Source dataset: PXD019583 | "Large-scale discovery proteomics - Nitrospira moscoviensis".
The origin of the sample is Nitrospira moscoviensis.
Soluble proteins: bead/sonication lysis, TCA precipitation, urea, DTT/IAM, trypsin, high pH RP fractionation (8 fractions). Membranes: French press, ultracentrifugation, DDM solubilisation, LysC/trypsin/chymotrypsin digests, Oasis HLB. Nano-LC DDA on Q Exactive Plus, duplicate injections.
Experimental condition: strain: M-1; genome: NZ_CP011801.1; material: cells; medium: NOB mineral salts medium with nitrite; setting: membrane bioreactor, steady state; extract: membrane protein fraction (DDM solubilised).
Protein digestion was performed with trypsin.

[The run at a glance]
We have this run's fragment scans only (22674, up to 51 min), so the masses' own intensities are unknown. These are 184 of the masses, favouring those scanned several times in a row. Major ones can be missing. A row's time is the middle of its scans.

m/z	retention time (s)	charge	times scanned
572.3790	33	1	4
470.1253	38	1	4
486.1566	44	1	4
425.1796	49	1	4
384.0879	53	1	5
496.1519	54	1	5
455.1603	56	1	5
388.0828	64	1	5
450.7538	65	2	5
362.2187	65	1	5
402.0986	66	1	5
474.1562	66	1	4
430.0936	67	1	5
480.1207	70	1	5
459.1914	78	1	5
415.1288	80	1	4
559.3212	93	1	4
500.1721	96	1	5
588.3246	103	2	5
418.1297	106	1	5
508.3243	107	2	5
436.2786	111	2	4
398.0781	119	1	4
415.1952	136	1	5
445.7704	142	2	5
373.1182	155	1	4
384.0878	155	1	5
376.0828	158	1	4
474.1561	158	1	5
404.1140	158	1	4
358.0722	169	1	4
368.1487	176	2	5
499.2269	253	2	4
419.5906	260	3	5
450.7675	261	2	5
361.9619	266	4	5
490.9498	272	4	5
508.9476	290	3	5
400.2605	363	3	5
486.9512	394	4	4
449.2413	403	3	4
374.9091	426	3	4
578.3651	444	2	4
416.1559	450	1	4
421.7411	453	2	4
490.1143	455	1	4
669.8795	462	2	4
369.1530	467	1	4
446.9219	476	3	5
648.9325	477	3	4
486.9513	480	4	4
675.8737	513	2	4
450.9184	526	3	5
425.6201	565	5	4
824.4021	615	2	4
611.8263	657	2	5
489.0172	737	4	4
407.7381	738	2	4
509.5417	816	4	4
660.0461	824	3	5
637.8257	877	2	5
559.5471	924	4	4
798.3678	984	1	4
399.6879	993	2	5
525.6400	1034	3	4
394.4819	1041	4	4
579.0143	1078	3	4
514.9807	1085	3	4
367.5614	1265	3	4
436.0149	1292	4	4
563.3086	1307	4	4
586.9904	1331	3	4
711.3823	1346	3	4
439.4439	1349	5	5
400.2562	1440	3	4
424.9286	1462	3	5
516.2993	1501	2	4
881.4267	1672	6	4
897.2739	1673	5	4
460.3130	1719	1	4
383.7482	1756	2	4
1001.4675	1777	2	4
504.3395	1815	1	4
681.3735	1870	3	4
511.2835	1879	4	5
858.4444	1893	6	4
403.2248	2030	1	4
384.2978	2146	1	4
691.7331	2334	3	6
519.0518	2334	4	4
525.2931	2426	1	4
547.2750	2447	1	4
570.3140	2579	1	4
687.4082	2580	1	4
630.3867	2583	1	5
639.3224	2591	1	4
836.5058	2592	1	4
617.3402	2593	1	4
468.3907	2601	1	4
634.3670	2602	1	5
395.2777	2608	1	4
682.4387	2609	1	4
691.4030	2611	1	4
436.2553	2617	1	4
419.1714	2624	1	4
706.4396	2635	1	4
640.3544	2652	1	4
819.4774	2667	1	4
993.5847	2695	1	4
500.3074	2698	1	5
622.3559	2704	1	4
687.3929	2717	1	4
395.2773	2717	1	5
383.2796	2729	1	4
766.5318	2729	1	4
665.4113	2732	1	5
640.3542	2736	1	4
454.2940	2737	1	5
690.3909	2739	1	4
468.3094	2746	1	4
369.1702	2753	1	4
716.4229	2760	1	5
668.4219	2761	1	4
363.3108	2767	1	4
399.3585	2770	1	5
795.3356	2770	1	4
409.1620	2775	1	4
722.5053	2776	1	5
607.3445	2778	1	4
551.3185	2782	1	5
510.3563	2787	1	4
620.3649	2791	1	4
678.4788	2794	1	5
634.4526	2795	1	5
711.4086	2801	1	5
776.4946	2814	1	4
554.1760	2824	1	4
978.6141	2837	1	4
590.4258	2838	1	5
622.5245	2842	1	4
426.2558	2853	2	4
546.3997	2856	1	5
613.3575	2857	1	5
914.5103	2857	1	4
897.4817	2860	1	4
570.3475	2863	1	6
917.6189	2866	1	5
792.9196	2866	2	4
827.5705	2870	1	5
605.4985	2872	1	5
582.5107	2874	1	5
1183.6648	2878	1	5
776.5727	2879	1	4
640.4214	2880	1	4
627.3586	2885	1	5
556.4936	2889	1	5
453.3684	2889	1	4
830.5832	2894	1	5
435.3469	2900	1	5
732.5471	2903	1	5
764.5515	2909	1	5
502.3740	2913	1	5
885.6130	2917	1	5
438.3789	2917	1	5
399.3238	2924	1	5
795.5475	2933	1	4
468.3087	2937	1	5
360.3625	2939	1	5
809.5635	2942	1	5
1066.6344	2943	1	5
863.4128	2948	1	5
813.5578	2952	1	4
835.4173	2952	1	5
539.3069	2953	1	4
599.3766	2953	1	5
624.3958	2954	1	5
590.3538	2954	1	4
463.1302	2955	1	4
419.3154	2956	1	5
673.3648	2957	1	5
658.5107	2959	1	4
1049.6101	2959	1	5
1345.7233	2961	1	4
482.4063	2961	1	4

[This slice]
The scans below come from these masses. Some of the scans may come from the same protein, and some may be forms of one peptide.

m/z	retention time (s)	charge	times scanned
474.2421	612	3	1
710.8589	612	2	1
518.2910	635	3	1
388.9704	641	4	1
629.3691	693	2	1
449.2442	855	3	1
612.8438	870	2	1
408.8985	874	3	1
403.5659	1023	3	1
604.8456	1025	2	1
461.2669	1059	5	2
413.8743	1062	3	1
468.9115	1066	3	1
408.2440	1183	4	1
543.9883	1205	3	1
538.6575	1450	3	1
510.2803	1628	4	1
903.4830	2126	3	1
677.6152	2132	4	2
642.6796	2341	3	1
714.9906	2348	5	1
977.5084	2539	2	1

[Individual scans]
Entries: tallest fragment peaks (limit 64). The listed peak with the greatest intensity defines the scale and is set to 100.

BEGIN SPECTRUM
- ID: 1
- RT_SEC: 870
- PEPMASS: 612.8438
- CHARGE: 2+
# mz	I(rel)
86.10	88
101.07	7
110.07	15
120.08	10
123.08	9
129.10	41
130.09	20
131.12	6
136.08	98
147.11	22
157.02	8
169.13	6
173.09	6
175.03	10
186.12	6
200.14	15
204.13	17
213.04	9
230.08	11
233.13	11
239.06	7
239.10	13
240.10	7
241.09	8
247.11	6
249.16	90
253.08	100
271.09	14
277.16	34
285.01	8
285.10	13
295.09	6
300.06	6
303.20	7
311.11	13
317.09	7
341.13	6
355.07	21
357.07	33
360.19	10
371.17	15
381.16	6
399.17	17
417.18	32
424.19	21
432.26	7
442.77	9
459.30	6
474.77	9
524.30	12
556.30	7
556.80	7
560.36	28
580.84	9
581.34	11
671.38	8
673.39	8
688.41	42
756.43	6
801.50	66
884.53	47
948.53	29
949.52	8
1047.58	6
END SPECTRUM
Ions assigned: 147.11 -> y1 +K | 204.13 -> y2 +G | 303.20 -> y3 +V | 459.30 -> y4 +R | 560.36 -> y5 +T | 688.41 -> y6 +Q | 801.50 -> y7 +L | 948.53 -> y8 +M(+15.99) | 474.77 -> y8++ | 556.30 -> y9++ +Y | 277.16 -> b2 +LY | 424.19 -> b3 +M(+15.99) | 129.10 -> y1-H2O | 130.09 -> y1-NH3 | 186.12 -> y2-H2O | 671.38 -> y6-NH3 | 884.53 -> y8-CH4SO | 442.77 -> y8-CH4SO++ | 524.30 -> y9-CH4SO++ | 360.19 -> b3-CH4SO | 249.16 -> a2 | 580.84 -> parent-CH4SO++ | 311.11 -> internal YM(+15.99) | 86.10 -> L/I immonium | 101.07 -> Q immonium | 136.08 -> Y immonium | 556.80 -> y9++ isotope | 581.34 -> parent-CH4SO++ isotope
First choice: LYM(+15.99)LQTRVGK
How sure: 99%
Other contenders: -

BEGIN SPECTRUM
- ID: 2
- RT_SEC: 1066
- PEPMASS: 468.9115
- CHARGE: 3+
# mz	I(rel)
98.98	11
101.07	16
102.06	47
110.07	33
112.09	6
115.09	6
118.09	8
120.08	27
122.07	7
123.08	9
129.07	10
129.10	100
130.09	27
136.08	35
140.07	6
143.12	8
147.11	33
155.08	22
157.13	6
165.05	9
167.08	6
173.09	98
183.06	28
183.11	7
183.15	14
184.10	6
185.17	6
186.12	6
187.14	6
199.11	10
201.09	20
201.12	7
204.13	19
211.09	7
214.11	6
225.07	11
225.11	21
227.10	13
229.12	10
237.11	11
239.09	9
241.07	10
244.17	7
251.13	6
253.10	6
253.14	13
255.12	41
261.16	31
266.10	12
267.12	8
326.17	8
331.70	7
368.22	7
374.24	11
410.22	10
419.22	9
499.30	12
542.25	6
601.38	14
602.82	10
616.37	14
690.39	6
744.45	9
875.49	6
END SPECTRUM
Ions assigned: 147.11 -> y1 +K | 204.13 -> y2 +G | 261.16 -> y3 +G | 374.24 -> y4 +L | 244.17 -> y5++ +L | 616.37 -> y6 +E | 744.45 -> y7 +K | 875.49 -> y8 +M | 602.82 -> y12++ | 201.09 -> b2 +AE | 129.10 -> y1-H2O | 130.09 -> y1-NH3 | 186.12 -> y2-H2O | 173.09 -> a2 | 102.06 -> E immonium
First choice: AEGASNMKELLGGK
How sure: 99%
Other contenders: -

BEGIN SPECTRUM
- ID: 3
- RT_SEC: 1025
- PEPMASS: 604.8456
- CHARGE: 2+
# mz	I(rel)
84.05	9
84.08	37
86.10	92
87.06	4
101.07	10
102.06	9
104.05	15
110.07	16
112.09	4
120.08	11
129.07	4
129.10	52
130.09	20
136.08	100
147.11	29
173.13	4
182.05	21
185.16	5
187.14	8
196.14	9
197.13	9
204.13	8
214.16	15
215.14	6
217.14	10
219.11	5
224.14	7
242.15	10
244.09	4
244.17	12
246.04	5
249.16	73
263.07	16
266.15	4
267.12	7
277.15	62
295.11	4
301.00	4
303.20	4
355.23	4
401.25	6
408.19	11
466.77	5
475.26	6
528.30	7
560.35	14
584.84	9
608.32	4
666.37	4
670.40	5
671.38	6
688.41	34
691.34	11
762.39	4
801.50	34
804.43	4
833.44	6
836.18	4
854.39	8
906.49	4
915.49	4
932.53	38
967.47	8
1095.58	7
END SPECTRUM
Compared with scan 1, this peptide measures about 16.00 Da lighter. Recurring here: scan 1's b2, y1, y2, y3, y5, y6 and y7. Shifted by that mass, divided by the ion's charge: scan 1's b3 to 408.19, y8 to 932.53, y8++ to 466.77.
Ions assigned: 147.11 -> y1 +K | 204.13 -> y2 +G | 303.20 -> y3 +V | 560.35 -> y5 +TR | 688.41 -> y6 +Q | 801.50 -> y7 +L | 401.25 -> y7++ | 932.53 -> y8 +M | 466.77 -> y8++ | 277.15 -> b2 +LY | 408.19 -> b3 +M | 906.49 -> b7 | 129.10 -> y1-H2O | 130.09 -> y1-NH3 | 670.40 -> y6-H2O | 671.38 -> y6-NH3 | 249.16 -> a2 | 214.16 -> internal LQ-CO | 242.15 -> internal LQ | 267.12 -> internal YM-CO | 295.11 -> internal YM | 84.05 -> Q-NH3 immonium | 84.08 -> K-NH3 immonium | 86.10 -> L/I immonium | 101.07 -> Q immonium | 104.05 -> M immonium | 112.09 -> R-NH3 immonium | 136.08 -> Y immonium
First choice: LYMLQTRVGK
How sure: 99%
Other contenders: -

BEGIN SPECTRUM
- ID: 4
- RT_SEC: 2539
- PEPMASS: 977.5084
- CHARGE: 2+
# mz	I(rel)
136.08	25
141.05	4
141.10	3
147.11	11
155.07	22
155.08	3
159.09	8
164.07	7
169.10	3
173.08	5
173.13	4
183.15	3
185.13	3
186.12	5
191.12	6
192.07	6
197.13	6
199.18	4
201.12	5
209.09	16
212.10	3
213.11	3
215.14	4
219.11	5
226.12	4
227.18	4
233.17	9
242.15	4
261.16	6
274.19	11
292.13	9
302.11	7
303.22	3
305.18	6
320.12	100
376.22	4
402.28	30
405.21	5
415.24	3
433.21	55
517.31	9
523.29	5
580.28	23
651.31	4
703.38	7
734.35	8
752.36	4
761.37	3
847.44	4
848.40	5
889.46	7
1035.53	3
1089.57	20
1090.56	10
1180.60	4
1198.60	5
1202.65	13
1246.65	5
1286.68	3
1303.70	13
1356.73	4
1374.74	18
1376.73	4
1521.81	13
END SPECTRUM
Ions assigned: 147.11 -> y1 +K | 303.22 -> y2 +R | 402.28 -> y3 +V | 517.31 -> y4 +D | 703.38 -> y6 +AD | 889.46 -> y7 +W | 1089.57 -> y9 +LS | 1202.65 -> y10 +L | 1303.70 -> y11 +T | 1374.74 -> y12 +A | 1521.81 -> y13 +F | 192.07 -> b1 +(+27.99)-Y | 320.12 -> b2 +Q | 433.21 -> b3 +L | 580.28 -> b4 +F | 651.31 -> b5 +A | 752.36 -> b6 +T | 1286.68 -> y11-NH3 | 1356.73 -> y12-H2O | 302.11 -> b2-H2O | 734.35 -> b6-H2O | 847.44 -> b7-H2O | 164.07 -> a1 | 292.13 -> a2 | 405.21 -> a3 | 173.13 -> internal LS-CO | 191.12 -> internal FA-CO | 197.13 -> internal TL-H2O | 199.18 -> internal LL-CO | 201.12 -> internal LS | 215.14 -> internal TL | 219.11 -> internal FA | 227.18 -> internal LL | 233.17 -> internal LF-CO | 242.15 -> internal QL | 261.16 -> internal LF | 136.08 -> Y immonium | 159.09 -> W immonium
First choice: (+27.99)-YQLFATLLSWADDVRK
How sure: 90%
Other contenders: -

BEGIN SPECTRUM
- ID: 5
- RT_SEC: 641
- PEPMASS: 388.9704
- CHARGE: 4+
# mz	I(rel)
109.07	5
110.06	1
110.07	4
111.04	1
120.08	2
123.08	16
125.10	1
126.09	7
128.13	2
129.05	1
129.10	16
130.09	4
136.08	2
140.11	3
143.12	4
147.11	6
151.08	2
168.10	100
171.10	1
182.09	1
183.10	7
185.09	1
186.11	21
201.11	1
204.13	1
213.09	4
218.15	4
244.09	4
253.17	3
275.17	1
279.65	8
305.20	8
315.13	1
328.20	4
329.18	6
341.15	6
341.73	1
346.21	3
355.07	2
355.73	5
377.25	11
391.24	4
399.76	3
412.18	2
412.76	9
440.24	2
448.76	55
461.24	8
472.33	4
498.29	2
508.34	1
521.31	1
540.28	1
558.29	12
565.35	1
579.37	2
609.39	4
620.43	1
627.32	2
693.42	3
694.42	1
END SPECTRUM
Ions assigned: 147.11 -> y1 +K | 218.15 -> y2 +A | 346.21 -> y3 +Q | 461.24 -> y4 +D | 558.29 -> y5 +P | 279.65 -> y5++ | 329.18 -> y6++ +V | 355.73 -> b6++ | 391.24 -> b7++ +A | 448.76 -> b8++ +D | 498.29 -> b9++ +V | 129.10 -> y1-H2O | 130.09 -> y1-NH3 | 328.20 -> y3-H2O | 540.28 -> y5-H2O | 253.17 -> b2-NH3 | 508.34 -> b4-NH3 | 579.37 -> b5-NH3 | 693.42 -> b6-NH3 | 440.24 -> b8-NH3++ | 315.13 -> internal DQA | 341.15 -> internal PDQ | 412.18 -> internal PDQA
First choice: LRVRANADVPDQAK
How sure: 99%
Other contenders: -

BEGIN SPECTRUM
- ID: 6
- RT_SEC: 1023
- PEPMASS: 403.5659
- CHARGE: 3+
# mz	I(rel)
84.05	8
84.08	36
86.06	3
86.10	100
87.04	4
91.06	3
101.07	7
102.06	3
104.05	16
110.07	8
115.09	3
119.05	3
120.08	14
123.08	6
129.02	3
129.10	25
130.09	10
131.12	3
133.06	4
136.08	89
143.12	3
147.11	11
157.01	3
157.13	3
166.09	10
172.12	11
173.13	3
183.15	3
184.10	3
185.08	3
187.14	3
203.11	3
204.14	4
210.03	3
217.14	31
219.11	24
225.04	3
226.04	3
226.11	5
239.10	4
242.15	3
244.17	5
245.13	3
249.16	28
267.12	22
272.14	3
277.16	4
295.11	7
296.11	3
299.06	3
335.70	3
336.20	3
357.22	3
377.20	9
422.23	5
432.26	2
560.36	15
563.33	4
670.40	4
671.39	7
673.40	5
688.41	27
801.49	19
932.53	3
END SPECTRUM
The same neutral mass as scan 3, at another charge and at about the same time. Shared peaks include scan 3's b2, y1, y2, y5, y6, y7 and y8.
Ions assigned: 147.11 -> y1 +K | 204.14 -> y2 +G | 560.36 -> y5 +TRV | 688.41 -> y6 +Q | 801.49 -> y7 +L | 932.53 -> y8 +M | 277.16 -> b2 +LY | 129.10 -> y1-H2O | 130.09 -> y1-NH3 | 670.40 -> y6-H2O | 671.39 -> y6-NH3 | 335.70 -> y6-H2O++ | 336.20 -> y6-NH3++ | 249.16 -> a2 | 217.14 -> internal ML-CO | 242.15 -> internal LQ | 245.13 -> internal ML | 267.12 -> internal YM-CO | 295.11 -> internal YM | 84.05 -> Q-NH3 immonium | 84.08 -> K-NH3 immonium | 86.10 -> L/I immonium | 101.07 -> Q immonium | 104.05 -> M immonium | 136.08 -> Y immonium
First choice: LYMLQTRVGK
How sure: 99%
Other contenders: -

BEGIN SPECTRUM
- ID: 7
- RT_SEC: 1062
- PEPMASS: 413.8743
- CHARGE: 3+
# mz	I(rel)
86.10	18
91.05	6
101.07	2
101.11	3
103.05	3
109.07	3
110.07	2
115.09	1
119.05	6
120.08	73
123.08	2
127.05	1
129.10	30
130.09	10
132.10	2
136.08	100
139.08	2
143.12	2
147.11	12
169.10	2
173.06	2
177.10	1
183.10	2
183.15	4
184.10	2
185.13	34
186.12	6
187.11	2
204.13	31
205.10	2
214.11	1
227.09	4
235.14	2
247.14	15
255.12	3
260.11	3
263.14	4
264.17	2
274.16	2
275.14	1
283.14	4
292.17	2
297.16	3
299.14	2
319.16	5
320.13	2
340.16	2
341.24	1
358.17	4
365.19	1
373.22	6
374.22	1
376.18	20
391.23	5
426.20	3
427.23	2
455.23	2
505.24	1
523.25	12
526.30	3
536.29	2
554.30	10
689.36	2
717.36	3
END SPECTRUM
Ions assigned: 147.11 -> y1 +K | 204.13 -> y2 +G | 319.16 -> y3 +D | 376.18 -> y4 +G | 523.25 -> y5 +F | 292.17 -> b2 +KY | 391.23 -> b3 +V | 554.30 -> b4 +Y | 717.36 -> b5 +Y | 129.10 -> y1-H2O | 130.09 -> y1-NH3 | 186.12 -> y2-H2O | 187.11 -> y2-NH3 | 358.17 -> y4-H2O | 505.24 -> y5-H2O | 274.16 -> b2-H2O | 275.14 -> b2-NH3 | 373.22 -> b3-H2O | 536.29 -> b4-H2O | 101.11 -> a1 | 264.17 -> a2 | 526.30 -> a4 | 173.06 -> internal GD | 177.10 -> internal FG-CO | 205.10 -> internal FG | 235.14 -> internal YV-CO | 263.14 -> internal YV | 320.13 -> internal FGD | 426.20 -> internal YVY | 120.08 -> F immonium | 136.08 -> Y immonium
First choice: KYVYYFGDGK
How sure: 99%
Other contenders: -

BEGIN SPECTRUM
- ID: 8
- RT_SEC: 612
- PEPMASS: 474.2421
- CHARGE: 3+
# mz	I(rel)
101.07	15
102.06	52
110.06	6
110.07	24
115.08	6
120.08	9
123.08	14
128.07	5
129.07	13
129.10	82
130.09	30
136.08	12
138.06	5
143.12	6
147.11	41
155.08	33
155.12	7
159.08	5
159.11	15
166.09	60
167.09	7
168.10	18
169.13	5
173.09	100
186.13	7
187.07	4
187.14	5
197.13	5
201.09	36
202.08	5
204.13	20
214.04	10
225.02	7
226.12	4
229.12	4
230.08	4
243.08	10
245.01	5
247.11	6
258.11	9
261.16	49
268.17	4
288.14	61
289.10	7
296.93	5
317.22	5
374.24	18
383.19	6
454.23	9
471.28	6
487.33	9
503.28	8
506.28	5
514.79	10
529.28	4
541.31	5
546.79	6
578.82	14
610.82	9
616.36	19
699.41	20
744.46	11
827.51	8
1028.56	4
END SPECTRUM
Against scan 2, this peptide measures about 15.99 Da heavier. Recurring here: that scan's b2, y1, y2, y3, y4, y6 and y7. Moved by the same mass, divided by the ion's charge: that scan's y12++ to 610.82.
Ions assigned: 147.11 -> y1 +K | 204.13 -> y2 +G | 261.16 -> y3 +G | 374.24 -> y4 +L | 487.33 -> y5 +L | 616.36 -> y6 +E | 744.46 -> y7 +K | 546.79 -> y10++ +SNM(+15.99) | 610.82 -> y12++ +GA | 201.09 -> b2 +AE | 258.11 -> b3 +G | 129.10 -> y1-H2O | 130.09 -> y1-NH3 | 186.13 -> y2-H2O | 514.79 -> y10-CH4SO++ | 578.82 -> y12-CH4SO++ | 173.09 -> a2 | 102.06 -> E immonium
First choice: AEGASNM(+15.99)KELLGGK
How sure: 99%
Other contenders: -

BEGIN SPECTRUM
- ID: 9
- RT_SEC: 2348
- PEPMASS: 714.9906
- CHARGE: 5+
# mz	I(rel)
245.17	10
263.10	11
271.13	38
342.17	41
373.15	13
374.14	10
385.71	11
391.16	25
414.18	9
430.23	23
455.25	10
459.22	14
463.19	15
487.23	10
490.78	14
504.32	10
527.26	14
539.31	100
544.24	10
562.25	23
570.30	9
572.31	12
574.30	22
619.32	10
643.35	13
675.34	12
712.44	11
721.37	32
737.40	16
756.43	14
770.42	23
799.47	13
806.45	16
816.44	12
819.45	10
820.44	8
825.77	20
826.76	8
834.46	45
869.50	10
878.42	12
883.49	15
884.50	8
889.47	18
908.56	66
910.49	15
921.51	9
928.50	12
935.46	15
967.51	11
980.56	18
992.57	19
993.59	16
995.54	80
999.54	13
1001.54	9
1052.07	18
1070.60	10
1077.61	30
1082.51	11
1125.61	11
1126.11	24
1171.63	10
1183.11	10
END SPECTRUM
Ions assigned: 504.32 -> y4 | 770.42 -> y6 +HE | 385.71 -> y6++ | 883.49 -> y7 +L | 980.56 -> y8 +P | 490.78 -> y8++ | 1077.61 -> y9 +P | 539.31 -> y9++ | 391.16 -> b3 +QDF | 373.15 -> b3-H2O | 374.14 -> b3-NH3 | 487.23 -> b4-NH3 | 544.24 -> b5-NH3 | 527.26 -> internal LHEF | 574.30 -> internal PPLHE | 721.37 -> internal PPLHEF | 737.40 -> internal PLHEFL
First choice: QDFIGLYREMQGFPVTIRLLDPPLHEFLPK via the M+1 peak
How sure: 60%
Other contenders: -

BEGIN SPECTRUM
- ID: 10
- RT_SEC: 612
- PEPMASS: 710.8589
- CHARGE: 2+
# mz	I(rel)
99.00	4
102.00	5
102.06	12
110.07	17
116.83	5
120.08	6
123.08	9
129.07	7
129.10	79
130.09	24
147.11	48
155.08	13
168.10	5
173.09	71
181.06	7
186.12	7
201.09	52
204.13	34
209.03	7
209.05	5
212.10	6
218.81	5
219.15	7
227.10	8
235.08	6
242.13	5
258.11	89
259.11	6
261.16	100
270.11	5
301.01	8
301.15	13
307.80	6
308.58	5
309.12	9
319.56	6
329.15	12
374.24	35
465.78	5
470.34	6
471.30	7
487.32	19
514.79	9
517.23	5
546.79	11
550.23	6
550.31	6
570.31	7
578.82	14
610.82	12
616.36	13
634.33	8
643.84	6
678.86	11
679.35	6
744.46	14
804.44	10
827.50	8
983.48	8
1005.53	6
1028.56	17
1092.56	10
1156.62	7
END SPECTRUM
Same neutral mass as scan 8, in a different charge state and at about the same time. Shared peaks include scan 8's y2, y3, y4, y5, y6, y7, y10++ and y12++.
Ions assigned: 147.11 -> y1 +K | 204.13 -> y2 +G | 261.16 -> y3 +G | 374.24 -> y4 +L | 487.32 -> y5 +L | 616.36 -> y6 +E | 744.46 -> y7 +K | 546.79 -> y10++ +SNM(+15.99) | 610.82 -> y12++ +GA | 201.09 -> b2 +AE | 258.11 -> b3 +G | 329.15 -> b4 +A | 129.10 -> y1-H2O | 130.09 -> y1-NH3 | 186.12 -> y2-H2O | 827.50 -> y8-CH4SO | 514.79 -> y10-CH4SO++ | 578.82 -> y12-CH4SO++ | 983.48 -> b10-CH4SO | 173.09 -> a2 | 301.15 -> a4 | 678.86 -> parent-CH4SO++ | 129.07 -> internal GA | 102.06 -> E immonium
First choice: AEGASNM(+15.99)KELLGGK
How sure: 99%
Other contenders: -

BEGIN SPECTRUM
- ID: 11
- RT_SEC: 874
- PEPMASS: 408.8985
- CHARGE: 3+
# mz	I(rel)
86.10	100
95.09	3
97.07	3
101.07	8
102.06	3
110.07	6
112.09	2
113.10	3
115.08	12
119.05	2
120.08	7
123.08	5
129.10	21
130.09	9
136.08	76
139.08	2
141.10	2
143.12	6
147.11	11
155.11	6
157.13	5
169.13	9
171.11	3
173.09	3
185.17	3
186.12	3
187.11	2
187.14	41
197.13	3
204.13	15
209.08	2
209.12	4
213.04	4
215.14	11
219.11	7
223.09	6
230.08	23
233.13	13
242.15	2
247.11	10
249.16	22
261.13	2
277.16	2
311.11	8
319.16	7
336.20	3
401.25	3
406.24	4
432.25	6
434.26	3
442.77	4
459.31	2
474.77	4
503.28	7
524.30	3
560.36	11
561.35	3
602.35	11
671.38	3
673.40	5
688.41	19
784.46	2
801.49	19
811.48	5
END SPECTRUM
Same neutral mass as scan 1, at another charge and at about the same time. Shared peaks include scan 1's b2, y1, y2, y4, y5, y6, y7 and y8++.
Ions assigned: 147.11 -> y1 +K | 204.13 -> y2 +G | 459.31 -> y4 +RV | 560.36 -> y5 +T | 688.41 -> y6 +Q | 801.49 -> y7 +L | 401.25 -> y7++ | 474.77 -> y8++ +M(+15.99) | 277.16 -> b2 +LY | 129.10 -> y1-H2O | 130.09 -> y1-NH3 | 186.12 -> y2-H2O | 187.11 -> y2-NH3 | 671.38 -> y6-NH3 | 336.20 -> y6-NH3++ | 784.46 -> y7-NH3 | 442.77 -> y8-CH4SO++ | 249.16 -> a2 | 233.13 -> internal M(+15.99)L-CO | 242.15 -> internal LQ | 261.13 -> internal M(+15.99)L | 311.11 -> internal YM(+15.99) | 86.10 -> L/I immonium | 101.07 -> Q immonium | 112.09 -> R-NH3 immonium | 136.08 -> Y immonium
First choice: LYM(+15.99)LQTRVGK
How sure: 99%
Other contenders: -

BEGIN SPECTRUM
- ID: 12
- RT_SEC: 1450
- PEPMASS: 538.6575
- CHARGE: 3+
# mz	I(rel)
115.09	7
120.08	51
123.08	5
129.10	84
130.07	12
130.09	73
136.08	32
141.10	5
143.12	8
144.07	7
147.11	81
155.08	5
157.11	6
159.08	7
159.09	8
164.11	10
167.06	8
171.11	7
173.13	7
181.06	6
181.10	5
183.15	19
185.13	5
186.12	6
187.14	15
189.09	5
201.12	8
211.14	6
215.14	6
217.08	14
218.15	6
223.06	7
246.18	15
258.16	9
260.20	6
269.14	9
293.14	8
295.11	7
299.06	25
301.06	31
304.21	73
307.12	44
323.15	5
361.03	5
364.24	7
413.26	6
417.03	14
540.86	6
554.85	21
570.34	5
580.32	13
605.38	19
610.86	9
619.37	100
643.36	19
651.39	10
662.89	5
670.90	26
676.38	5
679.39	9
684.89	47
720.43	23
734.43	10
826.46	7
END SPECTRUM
Ions assigned: 147.11 -> y1 +K | 246.18 -> y2 +V | 676.38 -> y6 | 258.16 -> b2 +RT | 570.34 -> b6 | 413.26 -> b8++ +VR | 554.85 -> b11++ +IAV | 619.37 -> b12++ +E | 684.89 -> b13++ +M | 734.43 -> b14++ +V | 129.10 -> y1-H2O | 130.09 -> y1-NH3 | 720.43 -> y14-H2O++ | 651.39 -> b7-H2O | 610.86 -> b12-NH3++
First choice: RTGIAAVRIAVEMVK
How sure: 99%
Other contenders: -

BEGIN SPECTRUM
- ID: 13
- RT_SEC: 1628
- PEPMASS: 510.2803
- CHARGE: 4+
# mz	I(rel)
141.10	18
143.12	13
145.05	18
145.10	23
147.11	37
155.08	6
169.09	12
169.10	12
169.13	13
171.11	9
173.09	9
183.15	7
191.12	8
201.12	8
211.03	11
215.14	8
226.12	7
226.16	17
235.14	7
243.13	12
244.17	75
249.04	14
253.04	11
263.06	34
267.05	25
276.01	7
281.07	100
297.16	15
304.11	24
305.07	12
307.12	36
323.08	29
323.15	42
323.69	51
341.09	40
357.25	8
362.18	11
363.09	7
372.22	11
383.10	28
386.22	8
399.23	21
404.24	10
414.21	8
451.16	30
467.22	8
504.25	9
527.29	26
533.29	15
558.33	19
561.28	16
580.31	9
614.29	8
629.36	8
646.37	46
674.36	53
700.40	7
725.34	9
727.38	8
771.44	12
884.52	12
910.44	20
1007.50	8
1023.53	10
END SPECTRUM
Ions assigned: 147.11 -> y1 +K | 244.17 -> y2 +P | 357.25 -> y3 +I | 243.13 -> b2 +IE | 399.23 -> b3 +R | 527.29 -> b4 +Q | 674.36 -> b5 +F | 386.22 -> b6++ +P | 226.16 -> y2-H2O | 191.12 -> b3-H2O++ | 215.14 -> a2 | 646.37 -> a5 | 297.16 -> internal PAQ | 414.21 -> internal ERQ | 467.22 -> internal SHLE | 561.28 -> internal ERQF
First choice: IERQFPPAQFSHLEIPK via the M+1 peak
How sure: 98%
Other contenders: -

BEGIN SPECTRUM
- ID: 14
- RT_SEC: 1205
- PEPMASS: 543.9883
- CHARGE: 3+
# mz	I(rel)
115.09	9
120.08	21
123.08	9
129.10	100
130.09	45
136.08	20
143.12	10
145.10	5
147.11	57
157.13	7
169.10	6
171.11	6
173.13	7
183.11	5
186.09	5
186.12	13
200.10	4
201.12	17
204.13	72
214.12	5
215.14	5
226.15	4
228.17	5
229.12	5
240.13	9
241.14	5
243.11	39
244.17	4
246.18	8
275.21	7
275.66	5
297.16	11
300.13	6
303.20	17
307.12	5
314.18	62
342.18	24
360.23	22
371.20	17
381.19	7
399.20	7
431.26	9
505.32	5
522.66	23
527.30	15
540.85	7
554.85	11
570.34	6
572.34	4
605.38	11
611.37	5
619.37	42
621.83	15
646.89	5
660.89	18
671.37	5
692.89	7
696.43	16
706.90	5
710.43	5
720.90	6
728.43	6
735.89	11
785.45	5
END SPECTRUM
Compared with scan 12, this peptide measures about 15.99 Da heavier. The peaks in common include scan 12's b6, b11++, b12++, y1 and y2. Moved by the same mass, divided by the ion's charge: that scan's b13++ to 692.89.
Ions assigned: 147.11 -> y1 +K | 246.18 -> y2 +V | 570.34 -> b6 | 505.32 -> b10++ | 554.85 -> b11++ +V | 619.37 -> b12++ +E | 692.89 -> b13++ +M(+15.99) | 129.10 -> y1-H2O | 130.09 -> y1-NH3 | 228.17 -> y2-H2O | 522.66 -> parent-CH4SO+++
First choice: RTGIAAVRIAVEM(+15.99)VK
How sure: 90%
Other contenders: -

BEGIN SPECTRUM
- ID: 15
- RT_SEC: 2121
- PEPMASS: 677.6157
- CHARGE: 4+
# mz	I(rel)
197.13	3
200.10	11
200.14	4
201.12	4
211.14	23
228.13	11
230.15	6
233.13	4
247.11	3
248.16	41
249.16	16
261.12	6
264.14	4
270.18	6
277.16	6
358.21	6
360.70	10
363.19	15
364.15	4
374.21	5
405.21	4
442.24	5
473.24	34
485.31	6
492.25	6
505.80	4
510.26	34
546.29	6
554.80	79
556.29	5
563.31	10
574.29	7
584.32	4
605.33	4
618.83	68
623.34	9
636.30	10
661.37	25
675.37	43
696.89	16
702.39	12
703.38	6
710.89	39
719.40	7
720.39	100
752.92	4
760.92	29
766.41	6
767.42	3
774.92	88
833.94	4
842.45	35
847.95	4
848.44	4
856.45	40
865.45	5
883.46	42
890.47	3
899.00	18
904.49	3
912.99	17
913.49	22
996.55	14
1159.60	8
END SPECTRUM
Ions assigned: 248.16 -> y2 +TK | 363.19 -> y3 +D | 510.26 -> y4 +F | 623.34 -> y5 +I | 720.39 -> y6 +P | 360.70 -> y6++ | 883.46 -> y7 +Y | 996.55 -> y8 +L | 1159.60 -> y9 +Y | 584.32 -> b5 | 554.80 -> b10++ | 618.83 -> b11++ +Q | 675.37 -> b12++ +L | 710.89 -> b13++ +A | 774.92 -> b14++ +Q | 856.45 -> b15++ +Y | 912.99 -> b16++ +L | 230.15 -> y2-H2O | 492.25 -> y4-H2O | 605.33 -> y5-H2O | 865.45 -> y7-H2O | 766.41 -> b14-NH3++ | 904.49 -> b16-NH3++ | 200.10 -> internal AQ | 200.14 -> internal VQ-CO | 211.14 -> internal PI | 228.13 -> internal VQ | 233.13 -> internal YP-CO | 249.16 -> internal YL-CO | 261.12 -> internal YP | 277.16 -> internal YL | 358.21 -> internal PIF | 364.15 -> internal FDT | 374.21 -> internal LYP | 405.21 -> internal QYL | 473.24 -> internal PIFD | 913.49 -> b16++ isotope
First choice: REAVQRVGPDQLAQYLYPIFDTK
How sure: 99%
Other contenders: -

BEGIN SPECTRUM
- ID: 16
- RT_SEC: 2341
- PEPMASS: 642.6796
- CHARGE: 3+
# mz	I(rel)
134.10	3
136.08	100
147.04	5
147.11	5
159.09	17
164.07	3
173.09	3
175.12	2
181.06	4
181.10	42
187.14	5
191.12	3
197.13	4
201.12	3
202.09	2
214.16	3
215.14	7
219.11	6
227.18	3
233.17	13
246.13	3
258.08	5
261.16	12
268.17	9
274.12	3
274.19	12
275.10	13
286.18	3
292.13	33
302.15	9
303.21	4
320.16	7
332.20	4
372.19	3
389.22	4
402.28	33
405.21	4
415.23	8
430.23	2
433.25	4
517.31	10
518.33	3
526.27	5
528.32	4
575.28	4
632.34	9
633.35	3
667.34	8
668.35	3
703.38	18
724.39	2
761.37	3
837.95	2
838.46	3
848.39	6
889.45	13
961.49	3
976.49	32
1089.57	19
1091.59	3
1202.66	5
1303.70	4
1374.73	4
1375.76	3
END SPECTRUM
Compared with scan 4, the neutral mass is about 27.99 Da lighter. The peaks in common include scan 4's y3, y4, y6, y7, y9, y10, y11 and y12.
Ions assigned: 147.11 -> y1 +K | 303.21 -> y2 +R | 402.28 -> y3 +V | 517.31 -> y4 +D | 632.34 -> y5 +D | 703.38 -> y6 +A | 889.45 -> y7 +W | 976.49 -> y8 +S | 1089.57 -> y9 +L | 1202.66 -> y10 +L | 1303.70 -> y11 +T | 1374.73 -> y12 +A | 292.13 -> b2 +YQ | 405.21 -> b3 +L | 274.12 -> b2-H2O | 275.10 -> b2-NH3 | 173.09 -> internal AT | 187.14 -> internal TL-CO | 191.12 -> internal FA-CO | 197.13 -> internal TL-H2O | 201.12 -> internal LS | 215.14 -> internal TL | 219.11 -> internal FA | 227.18 -> internal LL | 233.17 -> internal LF-CO | 261.16 -> internal LF | 302.15 -> internal FAT-H2O | 320.16 -> internal FAT | 332.20 -> internal LFA | 389.22 -> internal QLF | 433.25 -> internal LFAT | 136.08 -> Y immonium | 159.09 -> W immonium
First choice: YQLFATLLSWADDVRK
How sure: 99%
Other contenders: -

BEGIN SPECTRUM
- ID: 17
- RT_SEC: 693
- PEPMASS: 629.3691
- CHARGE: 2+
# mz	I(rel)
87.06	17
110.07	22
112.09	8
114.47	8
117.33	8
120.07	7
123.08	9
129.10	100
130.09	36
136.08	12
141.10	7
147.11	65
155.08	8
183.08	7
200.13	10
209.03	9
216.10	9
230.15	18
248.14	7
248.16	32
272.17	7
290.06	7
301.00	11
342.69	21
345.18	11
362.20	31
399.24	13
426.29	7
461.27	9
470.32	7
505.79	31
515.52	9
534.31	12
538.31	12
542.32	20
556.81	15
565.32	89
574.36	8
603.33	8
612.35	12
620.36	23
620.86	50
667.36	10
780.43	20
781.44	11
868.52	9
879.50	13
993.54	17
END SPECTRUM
Ions assigned: 147.11 -> y1 +K | 248.16 -> y2 +T | 362.20 -> y3 +N | 461.27 -> y4 +V | 426.29 -> b3 +RRL | 342.69 -> b5++ +EE | 399.24 -> b6++ +L | 505.79 -> b8++ +VN | 129.10 -> y1-H2O | 130.09 -> y1-NH3 | 230.15 -> y2-H2O | 345.18 -> y3-NH3 | 538.31 -> b4-NH3 | 667.36 -> b5-NH3 | 879.50 -> b7-NH3 | 993.54 -> b8-NH3 | 620.36 -> parent-H2O++ | 620.86 -> parent-NH3++ | 216.10 -> internal NT | 87.06 -> N immonium | 112.09 -> R-NH3 immonium
First choice: RRLEELVNTK
How sure: 99%
Other contenders: -

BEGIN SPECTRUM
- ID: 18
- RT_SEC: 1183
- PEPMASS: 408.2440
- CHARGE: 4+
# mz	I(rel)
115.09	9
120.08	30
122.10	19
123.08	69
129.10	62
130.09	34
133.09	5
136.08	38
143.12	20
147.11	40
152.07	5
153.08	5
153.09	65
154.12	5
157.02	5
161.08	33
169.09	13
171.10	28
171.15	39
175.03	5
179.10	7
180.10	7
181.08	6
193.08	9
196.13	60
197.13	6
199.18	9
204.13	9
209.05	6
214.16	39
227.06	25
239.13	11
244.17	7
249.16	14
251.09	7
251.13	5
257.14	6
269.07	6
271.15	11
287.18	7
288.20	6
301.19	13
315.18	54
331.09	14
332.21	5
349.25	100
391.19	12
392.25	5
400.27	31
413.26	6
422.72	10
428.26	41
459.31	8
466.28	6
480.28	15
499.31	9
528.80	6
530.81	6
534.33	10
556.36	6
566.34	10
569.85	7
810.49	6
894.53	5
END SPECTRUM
Ions assigned: 147.11 -> y1 +K | 530.81 -> y9++ | 566.34 -> y10++ +A | 315.18 -> b3 +RTG | 428.26 -> b4 +I | 499.31 -> b5 +A | 413.26 -> b8++ +AVR | 129.10 -> y1-H2O | 130.09 -> y1-NH3 | 534.33 -> y10-CH4SO++ | 287.18 -> a3 | 400.27 -> a4
First choice: RTGIAAVRIAVEM(+15.99)VK
How sure: 90%
Other contenders: -

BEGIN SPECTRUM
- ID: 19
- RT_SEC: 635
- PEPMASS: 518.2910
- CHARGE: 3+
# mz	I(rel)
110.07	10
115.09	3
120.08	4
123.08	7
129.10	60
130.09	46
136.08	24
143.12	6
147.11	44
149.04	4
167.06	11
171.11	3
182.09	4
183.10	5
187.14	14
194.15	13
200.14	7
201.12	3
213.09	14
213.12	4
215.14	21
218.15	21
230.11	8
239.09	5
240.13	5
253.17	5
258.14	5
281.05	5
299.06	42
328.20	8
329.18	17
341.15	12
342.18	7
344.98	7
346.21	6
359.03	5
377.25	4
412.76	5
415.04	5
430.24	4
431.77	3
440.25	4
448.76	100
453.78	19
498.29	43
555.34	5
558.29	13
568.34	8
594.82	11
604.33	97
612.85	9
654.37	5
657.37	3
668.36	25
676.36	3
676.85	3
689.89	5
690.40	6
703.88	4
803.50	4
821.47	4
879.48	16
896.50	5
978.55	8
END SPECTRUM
Same neutral mass as scan 5, in a different charge state and at about the same time. Shared peaks include that scan's b8++, b9++, y1, y2, y3, y5 and y6++.
Ions assigned: 147.11 -> y1 +K | 218.15 -> y2 +A | 346.21 -> y3 +Q | 558.29 -> y5 +PD | 329.18 -> y6++ +V | 896.50 -> b8 | 448.76 -> b8++ | 498.29 -> b9++ +V | 604.33 -> b11++ +PD | 668.36 -> b12++ +Q | 703.88 -> b13++ +A | 129.10 -> y1-H2O | 130.09 -> y1-NH3 | 200.14 -> y2-H2O | 201.12 -> y2-NH3 | 328.20 -> y3-H2O | 253.17 -> b2-NH3 | 879.48 -> b8-NH3 | 440.25 -> b8-NH3++ | 978.55 -> b9-NH3 | 213.09 -> internal PD | 341.15 -> internal PDQ
First choice: LRVRANADVPDQAK
How sure: 90%
Other contenders: -

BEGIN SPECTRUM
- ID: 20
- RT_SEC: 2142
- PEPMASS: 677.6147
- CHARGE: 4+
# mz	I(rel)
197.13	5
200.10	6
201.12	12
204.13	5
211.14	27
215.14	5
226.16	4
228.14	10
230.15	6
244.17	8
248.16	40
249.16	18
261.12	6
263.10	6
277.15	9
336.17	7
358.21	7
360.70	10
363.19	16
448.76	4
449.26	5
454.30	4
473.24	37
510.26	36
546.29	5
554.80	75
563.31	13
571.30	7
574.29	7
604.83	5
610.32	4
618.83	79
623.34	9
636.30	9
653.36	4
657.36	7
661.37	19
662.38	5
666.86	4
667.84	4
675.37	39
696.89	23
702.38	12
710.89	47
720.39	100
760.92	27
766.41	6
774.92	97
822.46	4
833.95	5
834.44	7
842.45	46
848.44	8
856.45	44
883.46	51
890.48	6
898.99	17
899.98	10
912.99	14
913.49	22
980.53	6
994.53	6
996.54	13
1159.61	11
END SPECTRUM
Same precursor as scan 15 and at about the same time. Shared peaks include that scan's y3, y4, y5, y6, y6++, y7, y8 and y9.
Ions assigned: 248.16 -> y2 +TK | 363.19 -> y3 +D | 510.26 -> y4 +F | 623.34 -> y5 +I | 720.39 -> y6 +P | 360.70 -> y6++ | 883.46 -> y7 +Y | 996.54 -> y8 +L | 1159.61 -> y9 +Y | 448.76 -> b8++ | 554.80 -> b10++ +PD | 618.83 -> b11++ +Q | 675.37 -> b12++ +L | 710.89 -> b13++ +A | 774.92 -> b14++ +Q | 856.45 -> b15++ +Y | 571.30 -> b15+++ | 912.99 -> b16++ +L | 994.53 -> b17++ +Y | 230.15 -> y2-H2O | 702.38 -> y6-H2O | 822.46 -> b7-NH3 | 546.29 -> b10-NH3++ | 610.32 -> b11-NH3++ | 666.86 -> b12-NH3++ | 766.41 -> b14-NH3++ | 200.10 -> internal AQ | 211.14 -> internal PI | 228.14 -> internal VQ | 249.16 -> internal YL-CO | 261.12 -> internal YP | 263.10 -> internal FD | 277.15 -> internal YL | 358.21 -> internal PIF | 473.24 -> internal PIFD | 574.29 -> internal PIFDT | 449.26 -> b8++ isotope | 913.49 -> b16++ isotope
First choice: REAVQRVGPDQLAQYLYPIFDTK
How sure: 99%
Other contenders: -

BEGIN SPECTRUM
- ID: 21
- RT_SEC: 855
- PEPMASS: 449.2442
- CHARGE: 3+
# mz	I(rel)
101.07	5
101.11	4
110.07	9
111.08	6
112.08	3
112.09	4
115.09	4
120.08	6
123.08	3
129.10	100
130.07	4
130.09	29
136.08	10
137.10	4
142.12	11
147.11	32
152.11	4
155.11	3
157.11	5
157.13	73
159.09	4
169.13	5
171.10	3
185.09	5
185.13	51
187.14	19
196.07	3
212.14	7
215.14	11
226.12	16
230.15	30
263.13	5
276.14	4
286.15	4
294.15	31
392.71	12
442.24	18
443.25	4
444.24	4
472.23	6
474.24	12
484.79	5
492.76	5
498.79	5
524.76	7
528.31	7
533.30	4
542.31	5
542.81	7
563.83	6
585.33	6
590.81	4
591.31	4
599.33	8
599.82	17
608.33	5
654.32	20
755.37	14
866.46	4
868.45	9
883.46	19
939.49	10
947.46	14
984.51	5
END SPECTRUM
Ions assigned: 147.11 -> y1 +K | 294.15 -> y2 +M(+15.99) | 947.46 -> y8 | 474.24 -> y8++ | 524.76 -> y9++ +T | 185.13 -> b2 +IA | 129.10 -> y1-H2O | 130.09 -> y1-NH3 | 230.15 -> y2-CH4SO | 276.14 -> y2-H2O | 883.46 -> y8-CH4SO | 442.24 -> y8-CH4SO++ | 984.51 -> y9-CH4SO | 492.76 -> y9-CH4SO++ | 157.13 -> a2 | 654.32 -> internal PDRAVD | 101.11 -> K immonium | 112.09 -> R-NH3 immonium
First choice: IALTPDRAVDM(+15.99)K
How sure: 90%
Other contenders: -

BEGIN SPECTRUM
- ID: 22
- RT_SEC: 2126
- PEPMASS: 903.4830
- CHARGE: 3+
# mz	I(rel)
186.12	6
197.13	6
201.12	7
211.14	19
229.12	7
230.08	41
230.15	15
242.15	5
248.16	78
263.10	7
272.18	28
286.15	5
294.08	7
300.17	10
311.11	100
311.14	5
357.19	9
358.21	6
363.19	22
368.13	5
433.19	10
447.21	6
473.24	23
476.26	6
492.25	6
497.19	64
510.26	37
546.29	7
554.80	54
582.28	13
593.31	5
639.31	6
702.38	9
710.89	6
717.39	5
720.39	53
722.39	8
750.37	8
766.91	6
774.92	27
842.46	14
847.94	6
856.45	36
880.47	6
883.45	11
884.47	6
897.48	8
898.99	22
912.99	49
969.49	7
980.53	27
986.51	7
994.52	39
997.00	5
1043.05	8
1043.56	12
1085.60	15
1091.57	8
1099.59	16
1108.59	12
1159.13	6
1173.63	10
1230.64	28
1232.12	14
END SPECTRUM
Ions assigned: 248.16 -> y2 +TK | 363.19 -> y3 +D | 510.26 -> y4 +F | 720.39 -> y6 +PI | 883.45 -> y7 +Y | 286.15 -> b2 +RE | 357.19 -> b3 +A | 1108.59 -> b10 | 554.80 -> b10++ | 710.89 -> b13++ +QLA | 774.92 -> b14++ +Q | 856.45 -> b15++ +Y | 912.99 -> b16++ +L | 994.52 -> b17++ +Y | 1043.05 -> b18++ +P | 1099.59 -> b19++ +I | 1230.64 -> b21++ +FD | 230.15 -> y2-H2O | 492.25 -> y4-H2O | 702.38 -> y6-H2O | 1091.57 -> b10-NH3 | 546.29 -> b10-NH3++ | 847.94 -> b15-NH3++ | 897.48 -> parent-NH3+++ | 211.14 -> internal PI | 242.15 -> internal QL | 263.10 -> internal FD | 358.21 -> internal PIF | 473.24 -> internal PIFD | 1043.56 -> b18++ isotope
First choice: REAVQRVGPDQLAQYLYPIFDTK via the M+1 peak
How sure: 99%
Other contenders: -

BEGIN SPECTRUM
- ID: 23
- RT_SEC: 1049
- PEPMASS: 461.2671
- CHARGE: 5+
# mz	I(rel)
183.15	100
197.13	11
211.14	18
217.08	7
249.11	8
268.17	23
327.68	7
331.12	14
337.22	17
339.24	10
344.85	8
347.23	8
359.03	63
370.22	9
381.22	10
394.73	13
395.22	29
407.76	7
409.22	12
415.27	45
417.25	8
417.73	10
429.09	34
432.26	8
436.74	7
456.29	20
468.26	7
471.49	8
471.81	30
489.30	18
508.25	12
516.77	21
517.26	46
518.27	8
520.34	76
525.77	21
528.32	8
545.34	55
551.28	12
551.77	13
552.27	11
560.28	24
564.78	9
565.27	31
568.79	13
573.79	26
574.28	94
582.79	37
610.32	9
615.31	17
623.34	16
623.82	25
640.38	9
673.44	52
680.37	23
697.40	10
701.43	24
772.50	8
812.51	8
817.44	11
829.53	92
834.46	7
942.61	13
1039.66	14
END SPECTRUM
Ions assigned: nothing assigned
First choice: no confident match

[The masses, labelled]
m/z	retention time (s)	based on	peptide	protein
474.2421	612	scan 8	AEGASNM(+15.99)KELLGGK	ppdK
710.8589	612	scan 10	AEGASNM(+15.99)KELLGGK	ppdK
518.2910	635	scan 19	LRVRANADVPDQAK	ppdK
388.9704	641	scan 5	LRVRANADVPDQAK	ppdK
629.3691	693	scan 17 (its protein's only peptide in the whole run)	RRLEELVNTK	CHASE3 domain-containing protein (A0A0K2GJ01) (rests on one peptide)
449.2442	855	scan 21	IALTPDRAVDM(+15.99)K	ppdK
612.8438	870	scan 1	LYM(+15.99)LQTRVGK	ppdK
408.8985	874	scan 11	LYM(+15.99)LQTRVGK	ppdK
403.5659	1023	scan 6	LYMLQTRVGK	ppdK
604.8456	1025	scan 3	LYMLQTRVGK	ppdK
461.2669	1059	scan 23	unlabelled	-
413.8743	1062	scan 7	KYVYYFGDGK	ppdK
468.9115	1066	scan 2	AEGASNMKELLGGK	ppdK
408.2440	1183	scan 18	RTGIAAVRIAVEM(+15.99)VK	ppdK
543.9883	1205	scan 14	RTGIAAVRIAVEM(+15.99)VK	ppdK
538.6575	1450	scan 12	RTGIAAVRIAVEMVK	ppdK
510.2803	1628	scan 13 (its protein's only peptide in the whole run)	IERQFPPAQFSHLEIPK via the M+1 peak	CHASE3 domain-containing protein (A0A0K2GJ01) (rests on one peptide)
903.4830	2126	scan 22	REAVQRVGPDQLAQYLYPIFDTK via the M+1 peak	ppdK
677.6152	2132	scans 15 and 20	REAVQRVGPDQLAQYLYPIFDTK	ppdK
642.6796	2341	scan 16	YQLFATLLSWADDVRK	ppdK
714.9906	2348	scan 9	QDFIGLYREMQGFPVTIRLLDPPLHEFLPK via the M+1 peak (uncertain)	ppdK, if the peptide is right
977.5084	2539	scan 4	(+27.99)-YQLFATLLSWADDVRK	ppdK

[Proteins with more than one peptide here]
- Scans 1, 2, 3, 4, 5, 6, 7, 8, 10, 11, 12, 14, 15, 16, 18, 19, 20, 21 and 22: 8 peptides of Pyruvate, phosphate dikinase (ppdK, A0A0K2GF53). These scans cover residues 4-27, 335-359, 366-388, 411-422 and 536-565 of its 935 residues. Scan 9 may belong here too.
- Scans 13 and 17: 2 peptides of CHASE3 domain-containing protein (NITMOv2_4532, A0A0K2GJ01). These scans cover residues 115-124 and 166-182 of its 213 residues.